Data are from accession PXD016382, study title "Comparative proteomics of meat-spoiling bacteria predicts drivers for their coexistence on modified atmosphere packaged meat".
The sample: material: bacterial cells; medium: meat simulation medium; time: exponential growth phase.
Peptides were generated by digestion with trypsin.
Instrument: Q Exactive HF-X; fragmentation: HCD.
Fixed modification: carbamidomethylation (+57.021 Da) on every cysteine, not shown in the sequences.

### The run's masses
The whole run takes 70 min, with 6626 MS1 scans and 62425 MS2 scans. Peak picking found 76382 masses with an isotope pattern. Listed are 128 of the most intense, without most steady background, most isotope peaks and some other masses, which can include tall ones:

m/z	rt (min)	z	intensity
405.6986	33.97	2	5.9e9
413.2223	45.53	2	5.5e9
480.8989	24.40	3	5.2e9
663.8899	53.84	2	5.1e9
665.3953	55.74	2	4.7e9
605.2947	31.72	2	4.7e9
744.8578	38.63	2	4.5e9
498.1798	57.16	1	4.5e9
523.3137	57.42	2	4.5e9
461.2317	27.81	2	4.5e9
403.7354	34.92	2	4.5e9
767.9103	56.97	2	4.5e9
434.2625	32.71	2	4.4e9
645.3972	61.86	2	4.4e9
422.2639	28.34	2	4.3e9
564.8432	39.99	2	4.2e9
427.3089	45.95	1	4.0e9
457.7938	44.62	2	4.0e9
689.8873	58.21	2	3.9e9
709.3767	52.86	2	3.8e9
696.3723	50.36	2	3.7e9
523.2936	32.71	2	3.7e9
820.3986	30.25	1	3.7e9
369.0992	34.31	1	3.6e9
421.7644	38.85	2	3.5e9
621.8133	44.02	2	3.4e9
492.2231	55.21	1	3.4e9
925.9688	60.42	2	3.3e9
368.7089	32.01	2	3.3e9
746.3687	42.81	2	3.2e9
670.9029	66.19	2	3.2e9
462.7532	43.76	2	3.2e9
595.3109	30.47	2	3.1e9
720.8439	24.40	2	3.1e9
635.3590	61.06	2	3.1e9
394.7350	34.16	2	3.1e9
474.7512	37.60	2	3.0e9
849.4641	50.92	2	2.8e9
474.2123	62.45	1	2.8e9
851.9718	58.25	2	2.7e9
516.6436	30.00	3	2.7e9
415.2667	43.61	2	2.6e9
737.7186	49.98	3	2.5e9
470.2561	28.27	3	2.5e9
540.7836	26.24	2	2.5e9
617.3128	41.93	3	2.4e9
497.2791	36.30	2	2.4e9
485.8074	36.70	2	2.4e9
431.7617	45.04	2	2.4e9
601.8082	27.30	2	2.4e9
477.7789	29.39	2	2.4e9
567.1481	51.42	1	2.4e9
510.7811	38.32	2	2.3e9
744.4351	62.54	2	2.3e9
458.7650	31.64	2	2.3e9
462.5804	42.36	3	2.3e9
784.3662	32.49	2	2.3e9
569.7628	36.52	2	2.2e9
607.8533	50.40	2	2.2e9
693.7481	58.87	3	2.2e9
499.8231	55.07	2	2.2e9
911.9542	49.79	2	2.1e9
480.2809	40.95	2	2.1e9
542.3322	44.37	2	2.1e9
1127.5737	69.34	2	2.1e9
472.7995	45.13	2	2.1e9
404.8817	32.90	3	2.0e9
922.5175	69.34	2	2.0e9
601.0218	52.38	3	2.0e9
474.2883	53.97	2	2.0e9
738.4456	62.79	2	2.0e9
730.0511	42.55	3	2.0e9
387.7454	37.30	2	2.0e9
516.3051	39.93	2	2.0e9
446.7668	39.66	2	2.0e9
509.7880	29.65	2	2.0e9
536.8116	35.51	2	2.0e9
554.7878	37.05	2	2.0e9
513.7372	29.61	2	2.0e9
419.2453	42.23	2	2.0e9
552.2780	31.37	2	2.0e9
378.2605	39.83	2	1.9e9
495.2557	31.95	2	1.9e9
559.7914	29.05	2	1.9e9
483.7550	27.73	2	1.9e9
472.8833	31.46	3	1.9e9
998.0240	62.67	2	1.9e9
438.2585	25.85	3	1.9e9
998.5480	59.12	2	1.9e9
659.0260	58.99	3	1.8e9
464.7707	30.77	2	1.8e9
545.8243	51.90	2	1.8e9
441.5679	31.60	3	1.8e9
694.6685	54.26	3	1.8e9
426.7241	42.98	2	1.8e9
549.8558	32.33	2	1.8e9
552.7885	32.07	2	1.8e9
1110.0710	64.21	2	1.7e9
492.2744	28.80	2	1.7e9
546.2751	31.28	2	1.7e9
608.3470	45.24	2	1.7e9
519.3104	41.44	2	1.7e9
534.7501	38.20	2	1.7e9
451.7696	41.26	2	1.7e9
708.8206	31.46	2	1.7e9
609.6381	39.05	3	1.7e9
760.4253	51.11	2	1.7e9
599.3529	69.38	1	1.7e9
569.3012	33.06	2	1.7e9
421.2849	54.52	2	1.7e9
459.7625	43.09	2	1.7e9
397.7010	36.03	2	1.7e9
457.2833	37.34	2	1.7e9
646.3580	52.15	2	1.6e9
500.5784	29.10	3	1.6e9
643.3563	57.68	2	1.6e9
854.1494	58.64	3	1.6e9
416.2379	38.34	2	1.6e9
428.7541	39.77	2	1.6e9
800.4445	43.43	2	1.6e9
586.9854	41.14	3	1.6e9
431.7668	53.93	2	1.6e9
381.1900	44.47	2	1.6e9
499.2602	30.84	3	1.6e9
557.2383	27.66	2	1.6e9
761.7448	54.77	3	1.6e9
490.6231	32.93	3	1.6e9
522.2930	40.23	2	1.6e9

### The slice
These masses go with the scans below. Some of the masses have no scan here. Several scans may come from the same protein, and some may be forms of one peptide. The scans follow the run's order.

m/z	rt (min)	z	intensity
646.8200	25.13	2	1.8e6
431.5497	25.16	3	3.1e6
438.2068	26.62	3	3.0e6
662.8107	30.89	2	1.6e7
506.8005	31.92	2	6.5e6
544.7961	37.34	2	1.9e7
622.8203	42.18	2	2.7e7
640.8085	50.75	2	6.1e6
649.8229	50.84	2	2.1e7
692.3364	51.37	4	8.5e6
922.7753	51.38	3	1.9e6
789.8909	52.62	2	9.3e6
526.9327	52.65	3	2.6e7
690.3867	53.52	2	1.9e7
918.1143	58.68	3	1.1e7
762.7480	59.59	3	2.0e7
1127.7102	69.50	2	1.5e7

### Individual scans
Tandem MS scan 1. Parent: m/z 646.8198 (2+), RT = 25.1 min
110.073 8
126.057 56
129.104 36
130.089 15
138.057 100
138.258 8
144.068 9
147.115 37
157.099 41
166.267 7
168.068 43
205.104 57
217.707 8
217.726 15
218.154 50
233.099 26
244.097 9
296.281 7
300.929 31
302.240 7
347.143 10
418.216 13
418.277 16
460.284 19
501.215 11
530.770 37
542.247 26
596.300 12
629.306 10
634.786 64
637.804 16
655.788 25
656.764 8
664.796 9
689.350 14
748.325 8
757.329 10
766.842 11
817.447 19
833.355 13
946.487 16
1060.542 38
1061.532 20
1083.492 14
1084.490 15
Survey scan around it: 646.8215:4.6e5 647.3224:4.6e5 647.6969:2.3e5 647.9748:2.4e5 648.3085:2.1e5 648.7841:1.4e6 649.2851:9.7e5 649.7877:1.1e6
Matched peaks: 205.104 (a2), 218.154 (y2), 1060.542 (y9), 530.770 (y9^2), 147.115 (y1), 129.104 (y1-H2O), 233.099 (b2), 817.447 (y7), 460.284 (y4), 946.487 (y8), 637.804 (p-H2O^2), 130.089 (y1-NH3), 689.350 (y6), 833.355 (b7), 596.300 (y10^2), 347.143 (b3)
First choice: TMNEKNDLEAK 99%
Protein: SGNH/GDSL hydrolase family protein (RAK27_08070, A0AAW9JYN4)

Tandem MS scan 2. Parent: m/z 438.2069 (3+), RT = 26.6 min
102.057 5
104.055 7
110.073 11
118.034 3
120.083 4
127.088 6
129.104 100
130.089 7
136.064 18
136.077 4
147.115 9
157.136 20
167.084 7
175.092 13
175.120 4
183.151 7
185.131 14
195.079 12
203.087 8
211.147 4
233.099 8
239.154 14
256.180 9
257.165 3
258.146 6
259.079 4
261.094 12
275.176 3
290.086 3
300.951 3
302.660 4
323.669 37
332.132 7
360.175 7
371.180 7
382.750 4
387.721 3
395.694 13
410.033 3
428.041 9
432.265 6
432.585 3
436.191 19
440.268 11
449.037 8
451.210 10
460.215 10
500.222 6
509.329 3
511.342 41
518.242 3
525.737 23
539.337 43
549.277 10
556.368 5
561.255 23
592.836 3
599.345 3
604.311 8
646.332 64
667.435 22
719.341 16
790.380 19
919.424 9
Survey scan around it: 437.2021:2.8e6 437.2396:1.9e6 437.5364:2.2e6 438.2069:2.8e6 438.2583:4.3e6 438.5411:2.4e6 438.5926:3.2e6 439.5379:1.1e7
Matched peaks: no ion series assigned
First choice: unknown

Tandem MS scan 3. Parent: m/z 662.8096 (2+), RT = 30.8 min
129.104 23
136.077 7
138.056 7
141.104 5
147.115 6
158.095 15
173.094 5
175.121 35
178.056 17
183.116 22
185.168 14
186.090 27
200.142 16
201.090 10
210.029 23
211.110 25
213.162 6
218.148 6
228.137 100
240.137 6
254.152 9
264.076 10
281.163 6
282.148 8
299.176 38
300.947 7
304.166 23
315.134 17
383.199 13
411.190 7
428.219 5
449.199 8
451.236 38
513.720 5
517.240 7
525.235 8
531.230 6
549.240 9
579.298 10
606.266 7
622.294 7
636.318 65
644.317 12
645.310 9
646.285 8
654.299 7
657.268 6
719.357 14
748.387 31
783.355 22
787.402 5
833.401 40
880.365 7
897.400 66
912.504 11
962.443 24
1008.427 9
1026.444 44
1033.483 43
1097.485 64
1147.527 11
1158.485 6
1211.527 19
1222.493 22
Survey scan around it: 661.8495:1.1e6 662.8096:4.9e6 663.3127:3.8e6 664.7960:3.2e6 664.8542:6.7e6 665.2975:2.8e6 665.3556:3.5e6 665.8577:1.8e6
Matched peaks: 228.137 (b2), 897.400 (y7), 636.318 (y5), 1097.485 (y9), 1026.444 (y8), 1033.483 (y9-CH4SO), 833.401 (y7-CH4SO), 451.236 (y3), 299.176 (b3), 175.121 (y1), 186.090 (int. NA), 211.110 (b2-NH3), 962.443 (y8-CH4SO), 304.166 (y2), 783.355 (y6), 1211.527 (y10), 315.134 (int. NAE), 200.142 (a2), 158.095 (y1-NH3), 719.357 (y6-CH4SO), 1147.527 (y10-CH4SO), 201.090 (int. AE), 579.298 (y4), 549.240 (y9^2), 1008.427 (y8-H2O), 449.199 (y7^2), 282.148 (b3-NH3), 525.235 (b5-NH3), 606.266 (y10^2), 654.299 (p-NH3^2), 411.190 (b4-NH3), 880.365 (y7-NH3), 281.163 (b3-H2O), 173.094 (int. AE-CO), 428.219 (b4)
First choice: INAENM(ox)GQFER 99%
Protein: Fe-S cluster assembly protein SufB (sufB, A0AAW9K441)

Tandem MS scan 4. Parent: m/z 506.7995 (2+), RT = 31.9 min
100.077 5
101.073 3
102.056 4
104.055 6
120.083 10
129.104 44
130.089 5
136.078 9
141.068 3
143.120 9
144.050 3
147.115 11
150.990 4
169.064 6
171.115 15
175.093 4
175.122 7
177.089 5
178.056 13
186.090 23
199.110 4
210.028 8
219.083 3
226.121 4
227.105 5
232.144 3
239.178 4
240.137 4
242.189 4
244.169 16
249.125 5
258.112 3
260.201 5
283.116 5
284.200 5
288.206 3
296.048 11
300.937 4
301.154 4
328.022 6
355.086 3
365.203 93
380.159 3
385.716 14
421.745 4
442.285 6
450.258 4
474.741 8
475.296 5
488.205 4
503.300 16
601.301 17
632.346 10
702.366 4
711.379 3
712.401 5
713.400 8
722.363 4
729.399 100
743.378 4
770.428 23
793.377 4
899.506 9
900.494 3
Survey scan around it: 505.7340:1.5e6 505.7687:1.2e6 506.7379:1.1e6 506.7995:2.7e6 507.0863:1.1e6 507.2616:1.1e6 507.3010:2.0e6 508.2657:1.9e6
Matched peaks: 729.399 (y6), 365.203 (y6^2), 129.104 (y1-H2O), 503.300 (y4), 171.115 (b2), 147.115 (y1), 632.346 (y5), 899.506 (y8), 143.120 (a2), 284.200 (b3), 227.105 (int. PE), 130.089 (y1-NH3), 450.258 (y8^2), 199.110 (int. PE-CO), 421.745 (y7^2), 102.056 (immonium E)
First choice: IGIPEAERK 99%
Protein: Fe-S cluster assembly protein SufB (sufB, A0AAW9K441)

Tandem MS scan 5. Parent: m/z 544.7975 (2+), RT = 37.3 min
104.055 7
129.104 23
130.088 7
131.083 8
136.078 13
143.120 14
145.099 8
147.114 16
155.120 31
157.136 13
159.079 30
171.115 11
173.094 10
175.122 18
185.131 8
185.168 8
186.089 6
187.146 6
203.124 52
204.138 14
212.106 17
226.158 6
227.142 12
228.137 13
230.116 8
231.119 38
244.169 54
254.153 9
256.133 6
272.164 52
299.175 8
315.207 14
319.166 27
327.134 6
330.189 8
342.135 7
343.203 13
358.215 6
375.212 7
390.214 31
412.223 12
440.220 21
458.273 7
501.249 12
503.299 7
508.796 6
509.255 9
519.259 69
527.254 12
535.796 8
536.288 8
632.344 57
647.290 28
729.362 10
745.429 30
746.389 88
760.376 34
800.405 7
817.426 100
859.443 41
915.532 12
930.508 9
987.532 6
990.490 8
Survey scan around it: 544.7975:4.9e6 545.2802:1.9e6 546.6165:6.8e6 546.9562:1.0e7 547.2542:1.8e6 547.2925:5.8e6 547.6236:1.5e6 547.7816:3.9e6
Matched peaks: 817.426 (y7), 746.389 (y6), 519.259 (y4), 632.344 (y5), 244.169 (a3), 272.164 (b3), 390.214 (y3), 159.079 (b2), 440.220 (b5-NH3), 175.122 (y1), 315.207 (a4), 143.120 (int. GL-CO), 228.137 (int. NL), 157.136 (int. LA-CO), 343.203 (b4), 501.249 (y4-H2O), 171.115 (int. GL), 729.362 (y6-NH3), 254.153 (b3-H2O), 930.508 (y8), 131.083 (a2), 185.131 (int. LA), 536.288 (p-NH3^2), 299.175 (int. LAN), 535.796 (p-H2O^2), 800.405 (y7-NH3), 987.532 (y9), 186.089 (int. AN)
First choice: TGLANLETNR 99%
Protein: SGNH/GDSL hydrolase family protein (RAK27_08070, A0AAW9JYN4)
Likely interfering peptide: VMVICENPK [z=2] - 147.114 (y1), 231.119 (b2), 330.189 (b3), 358.215 (y3), 647.290 (y5), 760.376 (y6), 859.443 (y7), 990.490 (y8)

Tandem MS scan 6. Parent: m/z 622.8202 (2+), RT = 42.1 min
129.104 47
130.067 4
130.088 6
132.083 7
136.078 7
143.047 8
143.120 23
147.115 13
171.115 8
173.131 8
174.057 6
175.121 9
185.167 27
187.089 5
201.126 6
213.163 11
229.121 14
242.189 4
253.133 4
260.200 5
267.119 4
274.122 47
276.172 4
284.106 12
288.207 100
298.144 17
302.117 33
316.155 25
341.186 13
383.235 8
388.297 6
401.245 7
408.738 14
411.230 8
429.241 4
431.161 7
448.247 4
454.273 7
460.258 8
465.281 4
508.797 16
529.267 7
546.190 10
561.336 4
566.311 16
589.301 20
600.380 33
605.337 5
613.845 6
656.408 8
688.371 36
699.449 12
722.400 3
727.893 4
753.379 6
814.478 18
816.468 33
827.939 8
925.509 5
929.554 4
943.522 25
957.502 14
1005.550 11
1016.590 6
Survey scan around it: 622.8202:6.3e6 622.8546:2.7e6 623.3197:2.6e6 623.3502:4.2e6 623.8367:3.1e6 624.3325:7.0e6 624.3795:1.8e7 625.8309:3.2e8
Matched peaks: 129.104 (y1-H2O), 274.122 (a2), 302.117 (b2), 600.380 (y5), 943.522 (y8), 814.478 (y7), 341.186 (int. PDK), 147.115 (y1), 699.449 (y6), 284.106 (b2-H2O), 546.190 (b4), 454.273 (int. PDKI), 431.161 (b3), 388.297 (y3), 130.088 (y1-NH3), 925.509 (y8-H2O), 260.200 (y2), 242.189 (y2-H2O)
First choice: DWEDVPDKIK 99%
Protein: Fe-S cluster assembly protein SufB (sufB, A0AAW9K441)

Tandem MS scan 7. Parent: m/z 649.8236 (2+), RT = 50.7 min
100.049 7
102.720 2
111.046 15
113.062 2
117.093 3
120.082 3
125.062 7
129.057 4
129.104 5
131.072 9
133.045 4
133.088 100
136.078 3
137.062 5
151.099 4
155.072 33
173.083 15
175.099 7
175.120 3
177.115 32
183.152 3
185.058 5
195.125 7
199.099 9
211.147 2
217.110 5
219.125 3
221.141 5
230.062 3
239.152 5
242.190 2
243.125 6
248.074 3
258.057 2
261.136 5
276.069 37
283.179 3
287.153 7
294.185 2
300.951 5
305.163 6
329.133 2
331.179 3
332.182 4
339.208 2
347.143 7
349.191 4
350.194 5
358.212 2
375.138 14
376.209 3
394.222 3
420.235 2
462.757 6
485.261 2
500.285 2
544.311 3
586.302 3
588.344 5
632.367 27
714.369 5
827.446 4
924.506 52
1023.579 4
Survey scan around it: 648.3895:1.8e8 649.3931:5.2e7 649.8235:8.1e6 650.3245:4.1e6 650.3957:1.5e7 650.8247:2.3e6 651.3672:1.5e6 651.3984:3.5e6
Matched peaks: 924.506 (y7), 276.069 (b2), 375.138 (b3), 347.143 (a3), 305.163 (y2-NH3), 462.757 (y7^2), 714.369 (y5), 827.446 (y6), 133.045 (a1), 1023.579 (y8), 136.078 (immonium Y), 175.120 (y1), 586.302 (y4), 248.074 (a2), 120.082 (immonium F), 339.208 (int. PLQ), 485.261 (y3), 258.057 (b2-H2O)
First choice: CDVPLQTYFR 99%
Protein: Fe-S cluster assembly protein SufB (sufB, A0AAW9K441)

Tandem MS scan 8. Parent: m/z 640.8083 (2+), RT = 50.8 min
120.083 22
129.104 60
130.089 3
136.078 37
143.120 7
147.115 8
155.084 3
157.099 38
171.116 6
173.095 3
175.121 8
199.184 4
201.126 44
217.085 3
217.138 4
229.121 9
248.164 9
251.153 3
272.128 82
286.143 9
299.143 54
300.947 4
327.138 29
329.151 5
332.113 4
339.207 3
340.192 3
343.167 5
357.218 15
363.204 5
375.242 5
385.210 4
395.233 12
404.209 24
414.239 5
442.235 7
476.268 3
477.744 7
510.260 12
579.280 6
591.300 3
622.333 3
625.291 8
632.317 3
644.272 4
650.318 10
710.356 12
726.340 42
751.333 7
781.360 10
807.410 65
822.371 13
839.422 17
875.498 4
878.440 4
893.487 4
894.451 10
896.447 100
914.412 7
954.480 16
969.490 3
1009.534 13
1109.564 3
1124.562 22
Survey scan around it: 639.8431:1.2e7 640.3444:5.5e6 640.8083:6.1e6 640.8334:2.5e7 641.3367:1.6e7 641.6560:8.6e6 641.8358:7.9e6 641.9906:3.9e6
Matched peaks: 807.410 (y7), 299.143 (a2), 136.078 (immonium Y), 327.138 (b2), 404.209 (y7^2), 120.083 (immonium F), 954.480 (y8), 710.356 (y6), 175.121 (y1), 477.744 (y8^2), 375.242 (y3)
First choice: YYFPGYDSLR 99%
Protein: SGNH/GDSL hydrolase family protein (RAK27_08070, A0AAW9JYN4)
Likely interfering peptide: GVDIGITDDFTK [z=2] - 147.115 (y1), 157.099 (b2), 248.164 (y2), 272.128 (b3), 385.210 (b4), 395.233 (y3), 442.235 (b5), 510.260 (y4), 625.291 (y5), 726.340 (y6), 839.422 (y7), 896.447 (y8), 1009.534 (y9), 1124.562 (y10)

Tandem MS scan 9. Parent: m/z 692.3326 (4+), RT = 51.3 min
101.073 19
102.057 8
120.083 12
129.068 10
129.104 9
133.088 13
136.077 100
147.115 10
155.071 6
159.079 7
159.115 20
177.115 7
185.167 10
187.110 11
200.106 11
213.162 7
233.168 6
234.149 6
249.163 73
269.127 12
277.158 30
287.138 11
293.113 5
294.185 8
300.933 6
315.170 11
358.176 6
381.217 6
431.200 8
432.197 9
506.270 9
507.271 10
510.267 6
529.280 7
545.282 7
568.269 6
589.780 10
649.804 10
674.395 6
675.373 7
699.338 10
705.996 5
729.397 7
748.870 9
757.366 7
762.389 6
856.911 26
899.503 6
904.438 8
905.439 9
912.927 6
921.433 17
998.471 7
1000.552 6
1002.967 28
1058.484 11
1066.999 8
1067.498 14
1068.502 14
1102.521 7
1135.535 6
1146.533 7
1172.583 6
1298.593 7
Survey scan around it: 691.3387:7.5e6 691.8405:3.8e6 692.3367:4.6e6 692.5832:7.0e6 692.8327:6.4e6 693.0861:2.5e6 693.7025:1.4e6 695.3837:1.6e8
Matched peaks: 136.077 (immonium Y), 249.163 (a2), 277.158 (b2), 1002.967 (y16^2), 856.911 (y14^2), 101.073 (immonium Q), 921.433 (y15^2), 1067.498 (y17^2 M+1), 120.083 (immonium F), 269.127 (int. SAQ-H2O), 200.106 (int. AQ), 287.138 (int. SAQ), 1058.484 (y17-NH3^2), 699.338 (y11^2), 147.115 (y1), 129.068 (int. AG), 649.804 (y10^2), 748.870 (y12^2), 129.104 (y1-H2O), 102.057 (immonium E), 1066.999 (y17^2), 1102.521 (y18^2), 159.079 (int. AS), 998.471 (y8), 545.282 (b6-H2O), 1298.593 (y10), 568.269 (y9^2), 762.389 (b8), 234.149 (y2), 912.927 (y15-NH3^2), 510.267 (y4), 1135.535 (y9), 358.176 (int. ASAQ), 381.217 (y3)
First choice: YLAGASAQYESEVVYHNMKDEFSK 99%
Protein: Fe-S cluster assembly protein SufB (sufB, A0AAW9K441)
Likely interfering peptide: IASLTGLSIPEGAR [z=2] - 529.280 (y5), 729.397 (y7), 899.503 (y9), 1000.552 (y10)

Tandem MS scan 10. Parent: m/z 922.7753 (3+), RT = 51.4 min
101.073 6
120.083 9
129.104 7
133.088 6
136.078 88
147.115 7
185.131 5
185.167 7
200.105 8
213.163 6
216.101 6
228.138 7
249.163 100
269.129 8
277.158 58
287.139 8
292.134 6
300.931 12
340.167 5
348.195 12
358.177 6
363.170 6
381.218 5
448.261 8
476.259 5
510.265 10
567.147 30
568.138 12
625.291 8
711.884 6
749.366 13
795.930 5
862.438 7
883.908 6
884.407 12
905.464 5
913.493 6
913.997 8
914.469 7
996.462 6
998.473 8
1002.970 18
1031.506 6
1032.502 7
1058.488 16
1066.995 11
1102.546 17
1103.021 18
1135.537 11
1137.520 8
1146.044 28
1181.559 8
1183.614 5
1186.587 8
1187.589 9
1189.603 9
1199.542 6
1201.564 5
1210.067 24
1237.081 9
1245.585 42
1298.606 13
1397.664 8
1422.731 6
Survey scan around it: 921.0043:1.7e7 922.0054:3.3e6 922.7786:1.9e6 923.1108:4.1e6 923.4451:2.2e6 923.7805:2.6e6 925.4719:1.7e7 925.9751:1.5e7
Same neutral mass as scan 9, at another charge and at about the same time. Shared peaks include scan 9's y1, y3, y4, y8, y9, y10, y16^2 and y17^2.
Matched peaks: 249.163 (a2), 136.078 (immonium Y), 277.158 (b2), 1245.585 (y22^2), 1146.044 (y19^2), 1210.067 (y21^2), 1002.970 (y16^2), 1058.488 (y17-NH3^2), 1298.606 (y10), 348.195 (b3), 1135.537 (y9), 1066.995 (y17^2), 510.265 (y4), 120.083 (immonium F), 1237.081 (y22-NH3^2), 998.473 (y8), 1181.559 (y20^2), 1137.520 (y19-NH3^2), 1397.664 (y11), 200.105 (int. AQ), 448.261 (a5), 625.291 (y5), 269.129 (int. SAQ-H2O), 287.139 (int. SAQ), 147.115 (y1), 129.104 (y1-H2O), 363.170 (int. AQY), 101.073 (immonium Q), 292.134 (int. QY), 216.101 (int. GAS), 358.177 (int. ASAQ), 381.218 (y3), 185.131 (int. LA), 1201.564 (y21-NH3^2), 476.259 (b5)
First choice: YLAGASAQYESEVVYHNMKDEFSK 99%
Protein: Fe-S cluster assembly protein SufB (sufB, A0AAW9K441)

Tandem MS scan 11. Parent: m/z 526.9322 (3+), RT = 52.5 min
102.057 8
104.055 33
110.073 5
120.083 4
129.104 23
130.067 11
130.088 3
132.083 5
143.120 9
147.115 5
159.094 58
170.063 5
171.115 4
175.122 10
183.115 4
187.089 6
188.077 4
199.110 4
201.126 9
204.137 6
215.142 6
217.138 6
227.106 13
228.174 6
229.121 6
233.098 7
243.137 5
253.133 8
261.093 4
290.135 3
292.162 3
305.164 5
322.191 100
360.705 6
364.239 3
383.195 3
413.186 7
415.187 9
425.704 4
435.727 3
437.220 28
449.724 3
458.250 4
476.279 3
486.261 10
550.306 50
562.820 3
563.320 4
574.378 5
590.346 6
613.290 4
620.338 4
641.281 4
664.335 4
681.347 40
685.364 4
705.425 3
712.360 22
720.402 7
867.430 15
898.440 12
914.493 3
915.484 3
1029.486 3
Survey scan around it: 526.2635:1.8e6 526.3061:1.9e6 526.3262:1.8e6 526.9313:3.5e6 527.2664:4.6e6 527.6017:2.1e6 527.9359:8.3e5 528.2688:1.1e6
Matched peaks: 322.191 (y2), 159.094 (immonium W), 550.306 (y4), 681.347 (y5), 104.055 (immonium M), 437.220 (y3), 712.360 (b6), 867.430 (y6), 227.106 (int. EP), 898.440 (b7), 175.122 (y1), 486.261 (b4), 201.126 (int. LD-CO), 102.057 (immonium E), 413.186 (int. PEW), 228.174 (b2), 229.121 (int. LD), 305.164 (y2-NH3), 120.083 (immonium F), 425.704 (y6-NH3^2), 199.110 (int. EP-CO), 292.162 (b5^2), 1029.486 (b8), 449.724 (b7^2)
First choice: VKEEPEWMLDFR 99%
Protein: Fe-S cluster assembly protein SufB (sufB, A0AAW9K441)

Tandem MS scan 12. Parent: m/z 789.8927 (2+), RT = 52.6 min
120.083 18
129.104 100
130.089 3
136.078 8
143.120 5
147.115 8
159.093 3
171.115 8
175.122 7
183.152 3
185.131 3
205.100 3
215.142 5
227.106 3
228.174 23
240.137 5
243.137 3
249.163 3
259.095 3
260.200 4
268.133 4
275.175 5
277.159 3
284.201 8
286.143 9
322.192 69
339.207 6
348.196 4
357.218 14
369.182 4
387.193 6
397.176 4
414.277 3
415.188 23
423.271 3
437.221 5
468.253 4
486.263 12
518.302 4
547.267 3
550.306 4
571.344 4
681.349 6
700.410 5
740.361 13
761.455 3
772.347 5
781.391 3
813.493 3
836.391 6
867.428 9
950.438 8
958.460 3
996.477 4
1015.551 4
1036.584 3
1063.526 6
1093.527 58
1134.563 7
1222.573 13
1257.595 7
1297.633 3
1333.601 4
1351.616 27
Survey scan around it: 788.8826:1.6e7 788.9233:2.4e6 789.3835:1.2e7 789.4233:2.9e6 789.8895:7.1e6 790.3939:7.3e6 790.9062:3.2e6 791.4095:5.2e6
The same neutral mass as scan 11, at another charge and at about the same time. The peaks in common include that scan's b2, b4, y1, y2, y3, y4, y5 and y6.
Matched peaks: 322.192 (y2), 1093.527 (y8), 1351.616 (y10), 228.174 (b2), 120.083 (immonium F), 357.218 (b3), 740.361 (y11^2), 1222.573 (y9), 486.263 (b4), 867.428 (y6), 1257.595 (b10), 175.122 (y1), 387.193 (int. KEE), 681.349 (y5), 339.207 (b3-H2O), 437.221 (y3), 772.347 (int. PEWMLD), 550.306 (y4), 369.182 (int. KEE-H2O), 996.477 (y7), 468.253 (b4-H2O), 1333.601 (y10-H2O), 547.267 (y8^2), 259.095 (int. EE), 227.106 (int. EP), 159.093 (immonium W)
First choice: VKEEPEWMLDFR 99%
Protein: Fe-S cluster assembly protein SufB (sufB, A0AAW9K441)

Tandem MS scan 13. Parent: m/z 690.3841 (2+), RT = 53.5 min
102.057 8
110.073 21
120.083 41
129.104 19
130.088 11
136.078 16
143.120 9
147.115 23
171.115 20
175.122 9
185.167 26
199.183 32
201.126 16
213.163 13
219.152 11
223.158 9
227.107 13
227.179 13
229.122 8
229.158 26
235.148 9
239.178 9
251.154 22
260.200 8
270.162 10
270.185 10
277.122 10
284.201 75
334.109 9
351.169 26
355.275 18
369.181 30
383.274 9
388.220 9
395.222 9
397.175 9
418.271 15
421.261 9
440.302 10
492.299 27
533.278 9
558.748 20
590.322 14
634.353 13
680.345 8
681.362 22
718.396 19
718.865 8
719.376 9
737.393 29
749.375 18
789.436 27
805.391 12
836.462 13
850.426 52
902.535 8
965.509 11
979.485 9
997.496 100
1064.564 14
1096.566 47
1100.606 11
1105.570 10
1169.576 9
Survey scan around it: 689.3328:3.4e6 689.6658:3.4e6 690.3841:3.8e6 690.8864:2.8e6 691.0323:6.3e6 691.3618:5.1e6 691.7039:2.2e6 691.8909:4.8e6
Matched peaks: 997.496 (y9), 284.201 (b3), 850.426 (y8), 1096.566 (y10), 120.083 (immonium F), 147.115 (y1), 171.115 (b2), 129.104 (y1-H2O), 355.275 (a4), 749.375 (y7), 418.271 (y4), 634.353 (y6), 130.088 (y1-NH3), 270.185 (int. GIV), 143.120 (a2), 383.274 (b4), 979.485 (y9-H2O), 260.200 (y2)
First choice: LGIVFTDTDSALK 99%
Protein: Fe-S cluster assembly protein SufB (sufB, A0AAW9K441)
Likely interfering peptide: HLAVAPEALGM(ox)EVFSDQIK [z=3] - 251.154 (b2), 421.261 (b4), 492.299 (b5), 590.322 (y5), 718.396 (b7), 737.393 (y6), 789.436 (b8), 836.462 (y7), 965.509 (y8)

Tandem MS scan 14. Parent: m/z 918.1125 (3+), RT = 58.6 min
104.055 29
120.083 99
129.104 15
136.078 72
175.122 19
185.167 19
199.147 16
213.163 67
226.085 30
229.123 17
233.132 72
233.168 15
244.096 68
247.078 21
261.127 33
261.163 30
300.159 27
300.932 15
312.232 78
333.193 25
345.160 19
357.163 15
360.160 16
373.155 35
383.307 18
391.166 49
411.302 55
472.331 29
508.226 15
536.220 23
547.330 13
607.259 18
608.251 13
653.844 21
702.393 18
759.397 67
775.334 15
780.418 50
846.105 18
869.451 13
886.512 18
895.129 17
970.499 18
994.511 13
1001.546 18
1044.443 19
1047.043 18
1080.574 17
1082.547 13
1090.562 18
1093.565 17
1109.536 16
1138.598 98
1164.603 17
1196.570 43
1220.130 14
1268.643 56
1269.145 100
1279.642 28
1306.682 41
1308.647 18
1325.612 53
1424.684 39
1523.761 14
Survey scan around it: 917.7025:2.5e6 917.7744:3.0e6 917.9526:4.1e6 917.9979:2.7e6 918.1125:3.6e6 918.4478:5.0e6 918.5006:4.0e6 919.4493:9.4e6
Matched peaks: 136.078 (immonium Y), 1196.570 (y20^2), 104.055 (immonium M), 1279.642 (y10), 1044.443 (b9), 1001.546 (y8), 702.393 (y5), 886.512 (y7), 1164.603 (y9), 775.334 (b6), 129.104 (y1-H2O)
First choice: MPMQTWGPDLSDIDYDALTYYKK via the M+1 peak 90%
Protein: Fe-S cluster assembly protein SufB (sufB, A0AAW9K441)

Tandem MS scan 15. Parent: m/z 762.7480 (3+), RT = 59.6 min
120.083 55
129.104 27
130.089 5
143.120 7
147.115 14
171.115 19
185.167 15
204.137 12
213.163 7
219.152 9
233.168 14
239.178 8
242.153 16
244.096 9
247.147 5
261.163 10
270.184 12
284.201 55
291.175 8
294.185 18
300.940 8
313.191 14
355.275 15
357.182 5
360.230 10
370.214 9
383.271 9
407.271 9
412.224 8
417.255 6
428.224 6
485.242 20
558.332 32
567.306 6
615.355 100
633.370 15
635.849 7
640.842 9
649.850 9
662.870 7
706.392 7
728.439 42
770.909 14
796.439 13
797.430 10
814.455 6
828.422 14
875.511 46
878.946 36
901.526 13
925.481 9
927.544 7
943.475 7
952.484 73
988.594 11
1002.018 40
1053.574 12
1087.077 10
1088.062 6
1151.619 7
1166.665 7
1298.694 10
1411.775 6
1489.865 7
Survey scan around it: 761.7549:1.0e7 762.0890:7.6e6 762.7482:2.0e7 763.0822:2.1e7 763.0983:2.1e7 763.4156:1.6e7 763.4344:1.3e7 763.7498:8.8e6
Against scan 13, the neutral mass is about 906.47 Da heavier. The peaks in common include that scan's b2, b3, b4 and y1. Moved by the same mass: that scan's y2 to 1166.665 (y9 here).
Matched peaks: 615.355 (y5-H2O), 952.484 (y16^2), 120.083 (immonium F), 284.201 (b3), 1002.018 (y17^2), 878.946 (y15^2), 129.104 (y1-H2O), 171.115 (b2), 294.185 (y2), 633.370 (y5), 185.167 (int. IV-CO), 355.275 (a4), 147.115 (y1), 233.168 (int. LF-CO), 770.909 (y13^2), 828.422 (y14^2), 796.439 (y6), 204.137 (y3^2), 270.184 (int. GIV), 1053.574 (y8), 1087.077 (y19^2), 261.163 (int. LF), 925.481 (y7), 219.152 (int. VF-CO), 407.271 (y3), 383.271 (b4), 1166.665 (y9), 943.475 (y16-H2O^2), 213.163 (int. IV), 143.120 (a2), 662.870 (y11^2), 417.255 (int. GIVF), 247.147 (int. VF), 130.089 (y1-NH3)
First choice: LGIVFTDTDSALKEYPELFK 99%
Protein: Fe-S cluster assembly protein SufB (sufB, A0AAW9K441)
Likely interfering peptide: AGLQDPSKPLGSFLFLGPTGVGK [z=3] - 242.153 (b3), 360.230 (y4), 370.214 (b4), 485.242 (b5), 558.332 (y6), 728.439 (y8), 797.430 (b8), 875.511 (y9), 988.594 (y10), 1151.619 (b12), 1298.694 (b13), 1411.775 (b14), 1489.865 (y15)

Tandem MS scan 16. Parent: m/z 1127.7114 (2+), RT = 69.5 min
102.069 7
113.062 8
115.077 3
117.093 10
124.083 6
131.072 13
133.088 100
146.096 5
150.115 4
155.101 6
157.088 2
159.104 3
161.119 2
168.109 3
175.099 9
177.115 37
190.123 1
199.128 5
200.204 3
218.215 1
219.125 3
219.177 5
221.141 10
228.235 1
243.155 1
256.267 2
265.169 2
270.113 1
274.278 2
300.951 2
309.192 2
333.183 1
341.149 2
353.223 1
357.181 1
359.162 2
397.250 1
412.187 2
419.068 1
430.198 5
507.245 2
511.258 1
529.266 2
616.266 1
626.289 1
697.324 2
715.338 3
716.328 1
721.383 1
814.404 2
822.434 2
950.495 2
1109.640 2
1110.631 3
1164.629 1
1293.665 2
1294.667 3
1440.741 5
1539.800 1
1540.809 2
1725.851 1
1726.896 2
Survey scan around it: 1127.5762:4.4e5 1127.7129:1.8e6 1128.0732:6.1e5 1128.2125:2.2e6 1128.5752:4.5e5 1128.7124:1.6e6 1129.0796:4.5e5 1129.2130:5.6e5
Matched peaks: no ion series assigned
First choice: none found

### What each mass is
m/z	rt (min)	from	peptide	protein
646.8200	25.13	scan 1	TMNEKNDLEAK	SGNH/GDSL hydrolase family protein (A0AAW9JYN4)
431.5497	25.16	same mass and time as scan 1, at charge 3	TMNEKNDLEAK	SGNH/GDSL hydrolase family protein (A0AAW9JYN4)
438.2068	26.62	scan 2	unknown	-
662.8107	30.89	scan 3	INAENM(ox)GQFER	sufB
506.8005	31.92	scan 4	IGIPEAERK	sufB
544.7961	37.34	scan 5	TGLANLETNR	SGNH/GDSL hydrolase family protein (A0AAW9JYN4)
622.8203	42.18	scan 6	DWEDVPDKIK	sufB
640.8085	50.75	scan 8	YYFPGYDSLR	SGNH/GDSL hydrolase family protein (A0AAW9JYN4)
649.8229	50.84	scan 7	CDVPLQTYFR	sufB
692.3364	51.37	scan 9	YLAGASAQYESEVVYHNMKDEFSK	sufB
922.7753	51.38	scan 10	YLAGASAQYESEVVYHNMKDEFSK	sufB
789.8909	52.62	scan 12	VKEEPEWMLDFR	sufB
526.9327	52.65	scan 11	VKEEPEWMLDFR	sufB
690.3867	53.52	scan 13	LGIVFTDTDSALK	sufB
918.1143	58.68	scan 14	MPMQTWGPDLSDIDYDALTYYKK via the M+1 peak	sufB
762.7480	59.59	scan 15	LGIVFTDTDSALKEYPELFK	sufB
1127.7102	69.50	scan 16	unknown	-

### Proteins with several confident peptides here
- Scans 1, 5 and 8: 3 peptides of SGNH/GDSL hydrolase family protein (RAK27_08070, A0AAW9JYN4). These scans cover residues 53-63 and 116-135 of its 288 residues.
- Scans 3, 4, 6, 7, 9, 10, 11, 12, 13, 14 and 15: 9 peptides of Fe-S cluster assembly protein SufB (sufB, A0AAW9K441). These scans cover residues 45-56, 66-88, 96-105, 111-163 and 199-219 of its 470 residues.